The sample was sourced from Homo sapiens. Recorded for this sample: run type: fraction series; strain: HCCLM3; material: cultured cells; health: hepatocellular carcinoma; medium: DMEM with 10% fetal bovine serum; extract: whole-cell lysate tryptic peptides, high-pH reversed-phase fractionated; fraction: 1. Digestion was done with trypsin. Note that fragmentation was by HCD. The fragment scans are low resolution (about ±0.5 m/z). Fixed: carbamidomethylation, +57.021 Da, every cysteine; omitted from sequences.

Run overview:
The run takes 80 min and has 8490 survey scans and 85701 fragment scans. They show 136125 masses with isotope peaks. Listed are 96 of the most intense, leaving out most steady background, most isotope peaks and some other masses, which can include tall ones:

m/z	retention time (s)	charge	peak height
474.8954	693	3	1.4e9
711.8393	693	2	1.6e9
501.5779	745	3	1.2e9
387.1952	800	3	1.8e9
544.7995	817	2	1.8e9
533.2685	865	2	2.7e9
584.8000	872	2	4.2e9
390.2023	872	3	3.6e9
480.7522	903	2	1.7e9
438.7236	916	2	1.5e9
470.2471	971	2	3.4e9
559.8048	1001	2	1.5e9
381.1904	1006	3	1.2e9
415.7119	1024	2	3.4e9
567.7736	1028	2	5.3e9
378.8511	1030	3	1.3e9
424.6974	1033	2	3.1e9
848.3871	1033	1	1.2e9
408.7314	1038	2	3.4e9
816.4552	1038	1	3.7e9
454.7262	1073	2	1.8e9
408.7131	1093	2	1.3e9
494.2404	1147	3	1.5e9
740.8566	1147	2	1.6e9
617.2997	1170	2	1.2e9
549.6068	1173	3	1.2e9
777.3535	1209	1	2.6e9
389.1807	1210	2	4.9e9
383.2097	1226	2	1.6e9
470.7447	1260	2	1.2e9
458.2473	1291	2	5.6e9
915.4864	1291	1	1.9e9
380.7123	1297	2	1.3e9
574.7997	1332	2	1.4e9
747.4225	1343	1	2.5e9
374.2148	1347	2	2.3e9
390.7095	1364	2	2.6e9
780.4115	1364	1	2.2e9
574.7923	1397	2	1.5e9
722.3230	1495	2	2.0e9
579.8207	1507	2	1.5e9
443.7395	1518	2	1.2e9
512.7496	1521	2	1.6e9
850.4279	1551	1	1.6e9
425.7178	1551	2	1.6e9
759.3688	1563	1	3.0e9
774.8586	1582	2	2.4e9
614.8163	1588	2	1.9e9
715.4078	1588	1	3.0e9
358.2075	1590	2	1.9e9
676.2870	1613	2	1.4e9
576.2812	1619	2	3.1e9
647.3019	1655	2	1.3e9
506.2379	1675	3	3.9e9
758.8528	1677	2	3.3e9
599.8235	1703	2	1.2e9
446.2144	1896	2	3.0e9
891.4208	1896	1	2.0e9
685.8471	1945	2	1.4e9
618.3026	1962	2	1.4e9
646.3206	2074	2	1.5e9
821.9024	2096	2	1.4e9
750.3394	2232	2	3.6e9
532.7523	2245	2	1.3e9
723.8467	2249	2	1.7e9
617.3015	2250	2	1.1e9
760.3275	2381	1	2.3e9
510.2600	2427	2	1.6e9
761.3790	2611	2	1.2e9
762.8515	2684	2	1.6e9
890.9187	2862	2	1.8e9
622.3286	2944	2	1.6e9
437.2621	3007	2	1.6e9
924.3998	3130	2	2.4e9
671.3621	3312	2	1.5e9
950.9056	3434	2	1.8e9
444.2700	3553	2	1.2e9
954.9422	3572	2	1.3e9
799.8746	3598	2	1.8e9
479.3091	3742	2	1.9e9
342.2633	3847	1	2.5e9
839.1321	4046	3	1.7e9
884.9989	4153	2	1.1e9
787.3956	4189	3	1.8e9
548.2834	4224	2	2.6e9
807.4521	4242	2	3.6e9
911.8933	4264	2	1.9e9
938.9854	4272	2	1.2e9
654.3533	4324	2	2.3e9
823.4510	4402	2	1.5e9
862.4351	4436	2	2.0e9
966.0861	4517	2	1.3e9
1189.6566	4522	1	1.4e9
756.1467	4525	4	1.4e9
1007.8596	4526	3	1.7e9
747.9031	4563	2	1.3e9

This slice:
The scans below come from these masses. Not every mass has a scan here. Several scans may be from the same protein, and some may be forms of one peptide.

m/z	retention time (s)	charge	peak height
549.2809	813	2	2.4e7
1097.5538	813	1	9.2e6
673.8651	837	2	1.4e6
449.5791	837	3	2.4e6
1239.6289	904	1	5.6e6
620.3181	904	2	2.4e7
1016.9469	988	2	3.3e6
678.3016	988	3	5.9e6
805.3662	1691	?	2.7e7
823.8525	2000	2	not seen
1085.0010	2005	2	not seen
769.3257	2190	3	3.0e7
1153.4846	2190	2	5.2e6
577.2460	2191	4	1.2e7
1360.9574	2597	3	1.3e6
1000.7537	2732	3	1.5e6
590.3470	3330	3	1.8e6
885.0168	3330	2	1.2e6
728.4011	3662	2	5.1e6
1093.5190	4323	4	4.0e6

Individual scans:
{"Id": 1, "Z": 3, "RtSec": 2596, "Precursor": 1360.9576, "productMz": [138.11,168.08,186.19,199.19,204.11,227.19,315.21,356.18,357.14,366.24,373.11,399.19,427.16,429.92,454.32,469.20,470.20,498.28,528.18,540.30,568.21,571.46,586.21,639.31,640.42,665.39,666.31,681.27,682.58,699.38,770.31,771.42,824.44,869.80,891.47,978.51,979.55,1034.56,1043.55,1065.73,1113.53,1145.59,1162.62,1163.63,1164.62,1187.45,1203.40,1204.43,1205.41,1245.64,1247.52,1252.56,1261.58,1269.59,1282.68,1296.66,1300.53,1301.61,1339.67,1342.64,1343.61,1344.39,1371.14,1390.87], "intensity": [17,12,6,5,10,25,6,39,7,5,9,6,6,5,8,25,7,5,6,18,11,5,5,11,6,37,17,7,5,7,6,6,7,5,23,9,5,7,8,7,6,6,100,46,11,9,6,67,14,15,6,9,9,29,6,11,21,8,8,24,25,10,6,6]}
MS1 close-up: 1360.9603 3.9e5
Match: TEPEELAVSQGGAAPATEESSSSSEEEEVPSSPEPPRPAK as its M+1 isotope (0.90)
Protein: Zinc finger protein 687 (ZNF687, Q8N1G0)
Fragment annotation: y3 (315.21), y4-NH3 (454.32), b5-H2O or y5 (568.21), b5 (586.21), y6 (665.39), y6 M+1 (666.31), b6-H2O (681.27), b6 (699.38), b7 (770.31), y8 (891.47), y9 (978.51), y9 M+1 (979.55), a11 (1113.53), y11-NH3 (1145.59), y11 (1162.62), y11 M+1 (1163.63), b13-NH3 (1252.56), y12 (1261.58), b13 (1269.59)

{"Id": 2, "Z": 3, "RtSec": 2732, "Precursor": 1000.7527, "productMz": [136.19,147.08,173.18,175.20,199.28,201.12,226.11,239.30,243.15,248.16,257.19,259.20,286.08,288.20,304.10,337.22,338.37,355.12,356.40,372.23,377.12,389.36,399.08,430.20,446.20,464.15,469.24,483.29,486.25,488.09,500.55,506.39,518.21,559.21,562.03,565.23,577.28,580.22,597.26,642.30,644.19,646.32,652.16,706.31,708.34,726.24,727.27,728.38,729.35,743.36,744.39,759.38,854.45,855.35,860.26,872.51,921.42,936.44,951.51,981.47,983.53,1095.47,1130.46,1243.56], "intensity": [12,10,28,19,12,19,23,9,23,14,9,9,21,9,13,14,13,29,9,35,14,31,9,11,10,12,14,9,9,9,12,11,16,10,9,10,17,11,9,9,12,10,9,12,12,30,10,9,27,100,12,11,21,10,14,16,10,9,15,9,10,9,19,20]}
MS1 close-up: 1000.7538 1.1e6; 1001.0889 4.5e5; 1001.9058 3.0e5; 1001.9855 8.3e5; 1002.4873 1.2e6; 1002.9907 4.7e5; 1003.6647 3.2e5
Match: SISCEEATCSDTSESILEEEPQENQK (0.99)
Protein: Unconventional prefoldin RPB5 interactor 1 (URI1, O94763)
Fragment annotation: y1 (147.08), a2 (173.18), b2 (201.12), y2-H2O (257.19), b3 (288.20), y6++ or y3-NH3 (372.23), y3 or b7++ (389.36), b4-H2O (430.20), y4 (518.21), b5-H2O (559.21), b5 (577.28), y5 (646.32), b6 (706.31), y6-NH3 (726.24), y6-NH3 M+1 (727.27), y6 (743.36), y6 M+1 (744.39), y9 (1130.46), y10 (1243.56)

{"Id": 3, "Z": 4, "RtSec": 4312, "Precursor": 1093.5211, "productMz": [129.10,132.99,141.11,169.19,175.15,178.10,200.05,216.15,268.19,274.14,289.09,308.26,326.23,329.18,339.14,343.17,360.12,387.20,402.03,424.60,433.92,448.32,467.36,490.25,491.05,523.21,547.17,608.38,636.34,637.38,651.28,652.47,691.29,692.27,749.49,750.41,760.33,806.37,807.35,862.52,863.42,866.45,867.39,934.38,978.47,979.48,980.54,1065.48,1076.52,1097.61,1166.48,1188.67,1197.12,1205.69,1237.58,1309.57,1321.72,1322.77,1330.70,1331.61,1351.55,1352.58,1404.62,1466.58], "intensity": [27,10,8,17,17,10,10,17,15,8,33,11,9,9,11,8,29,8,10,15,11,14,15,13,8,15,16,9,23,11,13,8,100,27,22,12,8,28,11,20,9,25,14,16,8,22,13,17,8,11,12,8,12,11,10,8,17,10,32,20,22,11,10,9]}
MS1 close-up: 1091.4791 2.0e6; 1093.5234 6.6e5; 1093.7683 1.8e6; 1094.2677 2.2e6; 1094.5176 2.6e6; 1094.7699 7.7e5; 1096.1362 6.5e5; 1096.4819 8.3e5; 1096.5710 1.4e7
Match: NTKPPLSQLLICQAFPAVAQCTLHTDDNATMQN[Deamidated]GGECLR (0.95)
Protein: Importin-9 (IPO9, Q96P70)
Fragment annotation: y1 (175.15), b2 (216.15), y4++ (289.09), b6++ or b3-H2O (326.23), b8++ (433.92), y3 (448.32), b9++ (490.25), b6 (651.28), y6 (691.29), y6 M+1 (692.27), y7 (806.37), y7 M+1 (807.35), b8 (866.45), b8 M+1 (867.39), y8 (934.38), b9 (979.48), b9 M+1 (980.54), y9 (1065.48), y19++ (1097.61), y10 (1166.48), y21++ (1197.12), b11 (1205.69), y11 (1237.58), y24-H2O++ (1321.72), y24++ (1330.70), y12 (1351.55), y12 M+1 (1352.58), y13 (1466.58)

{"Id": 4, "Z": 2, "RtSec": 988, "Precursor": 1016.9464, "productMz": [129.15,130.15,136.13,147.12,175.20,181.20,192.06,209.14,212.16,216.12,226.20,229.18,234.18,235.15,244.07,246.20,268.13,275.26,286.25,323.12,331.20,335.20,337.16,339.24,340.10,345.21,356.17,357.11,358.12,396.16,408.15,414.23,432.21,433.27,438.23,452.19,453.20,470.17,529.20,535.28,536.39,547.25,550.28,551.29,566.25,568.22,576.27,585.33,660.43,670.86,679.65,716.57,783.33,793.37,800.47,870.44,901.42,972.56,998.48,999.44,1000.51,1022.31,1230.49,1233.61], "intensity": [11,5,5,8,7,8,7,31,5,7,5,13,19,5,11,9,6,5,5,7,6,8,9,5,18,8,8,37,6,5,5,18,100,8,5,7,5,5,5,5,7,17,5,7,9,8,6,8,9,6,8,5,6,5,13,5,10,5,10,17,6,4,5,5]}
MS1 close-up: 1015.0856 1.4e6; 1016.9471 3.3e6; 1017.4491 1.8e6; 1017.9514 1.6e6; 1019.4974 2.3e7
Match: AHQDNPHEGEDQVSDQVK (0.99)
Protein: Max-like protein X (MLX, Q9UH92)
Fragment annotation: y1-H2O (129.15), y1 (147.12), a2 (181.20), b2-NH3 (192.06), b2 (209.14), y2-NH3 (229.18), y2 (246.20), b3 (337.16), y3-H2O (356.17), b4 (452.19), b5 (566.25), y5 (576.27), b7-NH3 (783.33), b7 (800.47), a8 or y8-NH3 (901.42), b11 (1230.49), y11 (1233.61)

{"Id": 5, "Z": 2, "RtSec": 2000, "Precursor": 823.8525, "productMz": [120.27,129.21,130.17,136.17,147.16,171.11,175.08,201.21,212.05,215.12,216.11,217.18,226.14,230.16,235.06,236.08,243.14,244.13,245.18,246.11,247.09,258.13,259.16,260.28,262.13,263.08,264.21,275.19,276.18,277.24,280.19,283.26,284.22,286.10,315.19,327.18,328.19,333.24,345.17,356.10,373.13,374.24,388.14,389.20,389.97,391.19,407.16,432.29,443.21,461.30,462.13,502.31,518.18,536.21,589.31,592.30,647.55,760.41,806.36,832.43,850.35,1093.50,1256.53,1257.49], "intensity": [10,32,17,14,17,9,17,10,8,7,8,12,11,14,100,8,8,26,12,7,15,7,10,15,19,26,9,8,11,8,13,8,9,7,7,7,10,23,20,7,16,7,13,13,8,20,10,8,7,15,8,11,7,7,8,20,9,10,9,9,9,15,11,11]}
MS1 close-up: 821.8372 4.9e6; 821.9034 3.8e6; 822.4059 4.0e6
Match: DFQYNEEEMKADK (0.99)
Protein: V-type proton ATPase subunit C 1 (ATP6V1C1, P21283)
Fragment annotation: y1-H2O (129.21), immonium Y (136.17), y1 (147.16), a2 (235.06), y2-H2O (244.13), y2 (262.13), b2 (263.08), y3-H2O (315.19), y3 (333.24), b3-H2O (373.13), b3 (391.19), y4-H2O (443.21), y4 (461.30), b4-H2O (536.21), y5 (592.30), y7-H2O (832.43), y7 (850.35), y9 (1093.50), y10 (1256.53), y10 M+1 (1257.49)

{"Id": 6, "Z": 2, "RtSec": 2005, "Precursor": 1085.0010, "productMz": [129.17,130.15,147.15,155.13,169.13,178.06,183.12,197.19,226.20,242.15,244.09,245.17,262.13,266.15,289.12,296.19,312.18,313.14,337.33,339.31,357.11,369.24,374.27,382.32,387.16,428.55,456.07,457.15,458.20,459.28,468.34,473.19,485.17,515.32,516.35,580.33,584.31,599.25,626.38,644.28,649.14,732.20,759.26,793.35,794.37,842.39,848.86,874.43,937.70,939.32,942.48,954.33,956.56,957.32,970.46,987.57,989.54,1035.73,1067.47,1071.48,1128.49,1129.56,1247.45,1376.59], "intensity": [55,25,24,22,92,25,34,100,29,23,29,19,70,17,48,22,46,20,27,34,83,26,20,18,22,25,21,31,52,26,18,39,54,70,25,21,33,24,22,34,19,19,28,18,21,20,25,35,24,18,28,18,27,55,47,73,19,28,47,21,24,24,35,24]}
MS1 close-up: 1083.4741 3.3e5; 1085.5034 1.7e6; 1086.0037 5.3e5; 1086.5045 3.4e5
Match: VPVCQPLKEEDDDEGPVDK (0.99)
Protein: Zinc finger protein 687 (ZNF687, Q8N1G0)
Fragment annotation: y1-H2O (129.17), y1 (147.15), a2 (169.13), b2 (197.19), y2-H2O (244.09), y2 (262.13), b3 (296.19), y4 (458.20), y5 (515.32), y5 M+1 (516.35), b5 (584.31), y6-H2O (626.38), y6 (644.28), y7 (759.26), y14++ (793.35), b7 (794.37), y8 (874.43), y16++ (937.70), y9 (989.54), y18++ (1035.73), y11 (1247.45)

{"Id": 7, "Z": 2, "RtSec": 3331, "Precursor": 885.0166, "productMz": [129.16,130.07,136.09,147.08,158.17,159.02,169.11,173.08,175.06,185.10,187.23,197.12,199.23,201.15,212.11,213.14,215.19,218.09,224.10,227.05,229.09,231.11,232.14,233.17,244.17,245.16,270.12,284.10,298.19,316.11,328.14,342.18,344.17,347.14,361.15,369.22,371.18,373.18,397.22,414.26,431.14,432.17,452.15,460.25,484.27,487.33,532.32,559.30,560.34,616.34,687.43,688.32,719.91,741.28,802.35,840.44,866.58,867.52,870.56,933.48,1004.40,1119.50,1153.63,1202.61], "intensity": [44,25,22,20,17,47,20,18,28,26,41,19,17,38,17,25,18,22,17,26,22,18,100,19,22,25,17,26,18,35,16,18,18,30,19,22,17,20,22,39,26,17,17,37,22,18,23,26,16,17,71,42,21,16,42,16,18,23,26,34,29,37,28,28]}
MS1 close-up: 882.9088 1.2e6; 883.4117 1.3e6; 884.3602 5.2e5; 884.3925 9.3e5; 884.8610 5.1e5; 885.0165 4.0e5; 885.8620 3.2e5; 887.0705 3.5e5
Match: EVFRPLKPADLTALAK (0.98)
Protein: Mitogen-activated protein kinase kinase kinase kinase 4 (MAP4K4, O95819)
Fragment annotation: y1-H2O (129.16), y1 (147.08), a2 (201.15), y2 (218.09), b2 (229.09), b4 (532.32), y6 (616.34), y8 (802.35), b7 (870.56), b10 (1153.63)

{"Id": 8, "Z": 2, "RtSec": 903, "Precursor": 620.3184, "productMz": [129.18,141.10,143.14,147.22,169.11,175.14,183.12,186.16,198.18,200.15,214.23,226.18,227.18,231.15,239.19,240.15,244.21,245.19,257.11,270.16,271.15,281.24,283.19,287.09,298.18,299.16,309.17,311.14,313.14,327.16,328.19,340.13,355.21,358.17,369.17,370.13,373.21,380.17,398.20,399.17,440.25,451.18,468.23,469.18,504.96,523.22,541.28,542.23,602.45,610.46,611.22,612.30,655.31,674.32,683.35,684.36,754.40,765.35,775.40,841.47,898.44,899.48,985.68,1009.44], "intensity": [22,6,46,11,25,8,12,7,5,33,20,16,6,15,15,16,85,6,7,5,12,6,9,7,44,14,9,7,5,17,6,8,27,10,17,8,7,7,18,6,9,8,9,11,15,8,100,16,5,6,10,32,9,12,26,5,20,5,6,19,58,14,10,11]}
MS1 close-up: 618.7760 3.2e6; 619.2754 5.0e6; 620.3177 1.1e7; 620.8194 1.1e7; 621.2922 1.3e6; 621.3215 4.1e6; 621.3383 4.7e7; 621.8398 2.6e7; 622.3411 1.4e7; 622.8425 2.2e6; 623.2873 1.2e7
Match: AAAQGSAAAPAEPK (0.99)
Protein: Ubiquilin-2 (UBQLN2, Q9UHD9)
Fragment annotation: y1-H2O (129.18), b2 (143.14), y1 (147.22), a3 (186.16), b3 (214.23), y2-H2O (226.18), y2 (244.21), y3-H2O (355.21), y3 (373.21), b5 (399.17), b6-H2O (468.23), b6-NH3 (469.18), y5-H2O (523.22), y5 (541.28), y5 M+1 (542.23), y6 (612.30), y7 (683.35), y7 M+1 (684.36), y8 (754.40), y9 (841.47), y10 (898.44), y10 M+1 (899.48), y11-NH3 (1009.44)

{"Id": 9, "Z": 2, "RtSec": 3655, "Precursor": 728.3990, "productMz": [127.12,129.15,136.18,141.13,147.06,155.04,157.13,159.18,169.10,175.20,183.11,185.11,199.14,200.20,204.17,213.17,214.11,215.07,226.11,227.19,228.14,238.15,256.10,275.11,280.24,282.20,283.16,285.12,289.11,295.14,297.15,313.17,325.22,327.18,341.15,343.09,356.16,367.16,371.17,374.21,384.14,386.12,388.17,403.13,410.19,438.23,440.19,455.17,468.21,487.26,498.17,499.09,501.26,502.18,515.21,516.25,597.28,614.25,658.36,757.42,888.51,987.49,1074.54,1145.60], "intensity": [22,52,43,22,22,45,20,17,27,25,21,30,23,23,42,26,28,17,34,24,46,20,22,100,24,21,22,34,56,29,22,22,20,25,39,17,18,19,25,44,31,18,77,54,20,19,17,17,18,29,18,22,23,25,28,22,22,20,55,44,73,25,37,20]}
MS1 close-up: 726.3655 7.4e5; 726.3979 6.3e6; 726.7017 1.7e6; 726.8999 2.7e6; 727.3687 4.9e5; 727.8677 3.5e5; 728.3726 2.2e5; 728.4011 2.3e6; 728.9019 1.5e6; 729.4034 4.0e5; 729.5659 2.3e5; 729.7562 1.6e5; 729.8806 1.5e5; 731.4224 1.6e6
Match: GVGPASVMVGNLVAGK (0.99)
Protein: Disco-interacting protein 2 homolog B (DIP2B, Q9P265)
Fragment annotation: a2 or y1-H2O (129.15), y1 (147.06), b2 (157.13), y2 (204.17), b3 (214.11), y3 (275.11), a4 (283.16), y4-H2O (356.16), y4 (374.21), y5 (487.26), y7 (658.36), y8 (757.42), y9 (888.51), y10 (987.49), y11 (1074.54), y12 (1145.60)

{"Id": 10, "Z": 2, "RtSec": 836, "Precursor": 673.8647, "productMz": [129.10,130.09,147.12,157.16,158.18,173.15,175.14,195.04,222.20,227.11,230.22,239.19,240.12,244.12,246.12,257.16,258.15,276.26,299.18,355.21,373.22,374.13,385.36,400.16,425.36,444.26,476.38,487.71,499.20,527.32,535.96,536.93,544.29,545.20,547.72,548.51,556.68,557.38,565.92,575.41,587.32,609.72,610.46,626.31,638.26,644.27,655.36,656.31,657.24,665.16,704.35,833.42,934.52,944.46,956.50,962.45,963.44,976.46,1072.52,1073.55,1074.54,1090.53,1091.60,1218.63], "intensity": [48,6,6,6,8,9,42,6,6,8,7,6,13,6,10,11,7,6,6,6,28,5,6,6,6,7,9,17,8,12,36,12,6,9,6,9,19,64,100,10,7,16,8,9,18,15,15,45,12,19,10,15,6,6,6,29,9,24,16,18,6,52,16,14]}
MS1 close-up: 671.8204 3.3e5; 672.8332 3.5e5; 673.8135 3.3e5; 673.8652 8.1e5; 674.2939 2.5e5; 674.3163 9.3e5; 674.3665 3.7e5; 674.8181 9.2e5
Match: KKQEEEVSTLR (0.99)
Protein: Max-like protein X (MLX, Q9UH92)
Fragment annotation: y1-H2O (157.16), y1-NH3 (158.18), y1 (175.14), b2-H2O (239.19), b2-NH3 (240.12), b2 (257.16), b3 (385.36), y4 (476.38), y5-H2O (557.38), y5 (575.41), y10++ (609.72), b5-NH3 (626.31), p-H2O++ (665.16), y6 (704.35), y7 (833.42), y8-H2O (944.46), y8 (962.45), y8 M+1 (963.44), y9-H2O (1072.52), y9-NH3 (1073.55), y9-NH3 M+1 (1074.54), y9 (1090.53), y9 M+1 (1091.60), y10 (1218.63)

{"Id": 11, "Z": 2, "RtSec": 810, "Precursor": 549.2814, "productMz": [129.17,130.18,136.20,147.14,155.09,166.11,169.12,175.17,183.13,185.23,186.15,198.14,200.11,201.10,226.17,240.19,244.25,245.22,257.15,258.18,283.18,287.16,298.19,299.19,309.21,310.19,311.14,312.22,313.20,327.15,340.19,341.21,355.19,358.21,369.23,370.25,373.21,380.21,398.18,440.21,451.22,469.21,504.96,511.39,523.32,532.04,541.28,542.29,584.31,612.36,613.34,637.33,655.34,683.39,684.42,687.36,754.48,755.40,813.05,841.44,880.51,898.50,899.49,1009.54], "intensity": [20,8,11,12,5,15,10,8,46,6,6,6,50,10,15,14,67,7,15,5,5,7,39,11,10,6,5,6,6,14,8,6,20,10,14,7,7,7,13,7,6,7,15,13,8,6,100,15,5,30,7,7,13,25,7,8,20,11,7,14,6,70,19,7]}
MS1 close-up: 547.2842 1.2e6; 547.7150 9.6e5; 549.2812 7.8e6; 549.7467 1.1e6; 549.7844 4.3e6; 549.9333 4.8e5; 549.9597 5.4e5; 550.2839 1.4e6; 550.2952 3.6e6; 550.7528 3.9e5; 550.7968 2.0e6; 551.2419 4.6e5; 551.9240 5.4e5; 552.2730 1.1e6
Against scan 8, this peptide measures about 142.07 Da lighter. Recurring here: that scan's y2, y3, y5, y6, y7, y8, y9 and y10. Moved by the same mass: that scan's b5 to 257.15 (b3 here).
Match: AQGSAAAPAEPK (0.99)
Protein: Ubiquilin-2 (UBQLN2, Q9UHD9)
Fragment annotation: y1-H2O (129.17), y1 (147.14), b2-NH3 (183.13), b2 (200.11), y2-H2O (226.17), b3-NH3 (240.19), y2 (244.25), b3 (257.15), b4-NH3 (327.15), y3-H2O (355.19), y3 (373.21), b5-NH3 (398.18), b6-NH3 (469.21), y11-H2O++ (504.96), y5-H2O (523.32), y5 (541.28), y5 M+1 (542.29), y6 (612.36), y6 M+1 (613.34), b8-NH3 (637.33), y7 (683.39), y7 M+1 (684.42), y8 (754.48), y8 M+1 (755.40), y9 (841.44), y10-H2O (880.51), y10 (898.50), y10 M+1 (899.49), y11-NH3 (1009.54)

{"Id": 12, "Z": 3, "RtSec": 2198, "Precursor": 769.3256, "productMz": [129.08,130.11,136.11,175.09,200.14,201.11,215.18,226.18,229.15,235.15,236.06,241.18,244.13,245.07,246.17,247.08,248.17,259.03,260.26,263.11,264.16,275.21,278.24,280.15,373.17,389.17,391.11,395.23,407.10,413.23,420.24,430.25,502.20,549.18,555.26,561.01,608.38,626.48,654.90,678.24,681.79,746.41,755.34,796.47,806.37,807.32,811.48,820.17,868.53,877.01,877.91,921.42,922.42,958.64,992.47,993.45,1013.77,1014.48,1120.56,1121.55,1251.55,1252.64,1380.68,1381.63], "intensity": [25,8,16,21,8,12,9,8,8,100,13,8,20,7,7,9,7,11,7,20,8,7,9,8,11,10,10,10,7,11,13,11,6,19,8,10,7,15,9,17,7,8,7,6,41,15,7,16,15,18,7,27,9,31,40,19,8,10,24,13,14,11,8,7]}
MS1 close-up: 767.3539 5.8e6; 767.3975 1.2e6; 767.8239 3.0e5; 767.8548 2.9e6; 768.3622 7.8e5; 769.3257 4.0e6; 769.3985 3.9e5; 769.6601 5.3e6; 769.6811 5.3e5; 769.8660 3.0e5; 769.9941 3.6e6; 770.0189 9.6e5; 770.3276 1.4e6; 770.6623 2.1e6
Relative to scan 5, the neutral mass is about 659.26 Da heavier. Shared peaks include that scan's b2 and b3. Moved by the same mass: that scan's y1 to 806.37 (y6 here), y2 to 921.42 (y7 here), y3 to 992.47 (y8 here), y4 to 1120.56 (y9 here), y5 to 1251.55 (y10 here).
Match: DFQYNEEEMKADKEEMNR (0.99)
Protein: V-type proton ATPase subunit C 1 (ATP6V1C1, P21283)
Fragment annotation: immonium Y (136.11), y1 (175.09), a2 (235.15), b2 (263.11), y4++ (275.21), b3-H2O (373.17), b3 (391.11), y3 (420.24), y4 (549.18), y9++ (561.01), y10++ (626.48), y5 (678.24), y11-H2O++ (681.79), y12-H2O++ (746.41), y12++ (755.34), y6 (806.37), y6 M+1 (807.32), y13++ (820.17), y14++ (877.01), y7 (921.42), y7 M+1 (922.42), y15++ (958.64), y8 (992.47), y8 M+1 (993.45), y9 (1120.56), y9 M+1 (1121.55), y10 (1251.55), y10 M+1 (1252.64), y11 (1380.68), y11 M+1 (1381.63)

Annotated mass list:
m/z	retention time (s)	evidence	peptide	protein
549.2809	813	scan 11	AQGSAAAPAEPK	UBQLN2
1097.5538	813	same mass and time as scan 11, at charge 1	AQGSAAAPAEPK	UBQLN2
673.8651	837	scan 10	KKQEEEVSTLR	MLX
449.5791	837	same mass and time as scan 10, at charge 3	KKQEEEVSTLR	MLX
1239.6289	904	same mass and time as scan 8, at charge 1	AAAQGSAAAPAEPK	UBQLN2
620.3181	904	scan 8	AAAQGSAAAPAEPK	UBQLN2
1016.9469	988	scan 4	AHQDNPHEGEDQVSDQVK	MLX
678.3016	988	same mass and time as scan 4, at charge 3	AHQDNPHEGEDQVSDQVK	MLX
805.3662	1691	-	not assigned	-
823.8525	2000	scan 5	DFQYNEEEMKADK	ATP6V1C1
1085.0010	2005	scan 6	VPVCQPLKEEDDDEGPVDK	ZNF687
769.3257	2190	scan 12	DFQYNEEEMKADKEEMNR	ATP6V1C1
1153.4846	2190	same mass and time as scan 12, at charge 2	DFQYNEEEMKADKEEMNR	ATP6V1C1
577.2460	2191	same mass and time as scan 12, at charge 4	DFQYNEEEMKADKEEMNR	ATP6V1C1
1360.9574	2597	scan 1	TEPEELAVSQGGAAPATEESSSSSEEEEVPSSPEPPRPAK as its M+1 isotope	ZNF687
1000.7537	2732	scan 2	SISCEEATCSDTSESILEEEPQENQK	URI1
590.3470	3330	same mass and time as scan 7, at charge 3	EVFRPLKPADLTALAK	MAP4K4
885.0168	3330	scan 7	EVFRPLKPADLTALAK	MAP4K4
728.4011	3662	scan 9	GVGPASVMVGNLVAGK	DIP2B
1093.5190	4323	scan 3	NTKPPLSQLLICQAFPAVAQCTLHTDDNATMQN[Deamidated]GGECLR	IPO9

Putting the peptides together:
- Scans 1 and 6: 2 peptides of Zinc finger protein 687 (ZNF687, Q8N1G0). These scans cover residues 278-296 and 903-942 of its 1237 residues.
- Scans 4 and 10: 2 peptides of Max-like protein X (MLX, Q9UH92). These scans cover residues 192-202 and 221-238 of its 298 residues.
- Scans 5 and 12: 2 peptides of V-type proton ATPase subunit C 1 (ATP6V1C1, P21283). These scans cover residues 250-267 of its 382 residues.
- Scans 8 and 11: 2 peptides of Ubiquilin-2 (UBQLN2, Q9UHD9). These scans cover residues 18-31 of its 624 residues.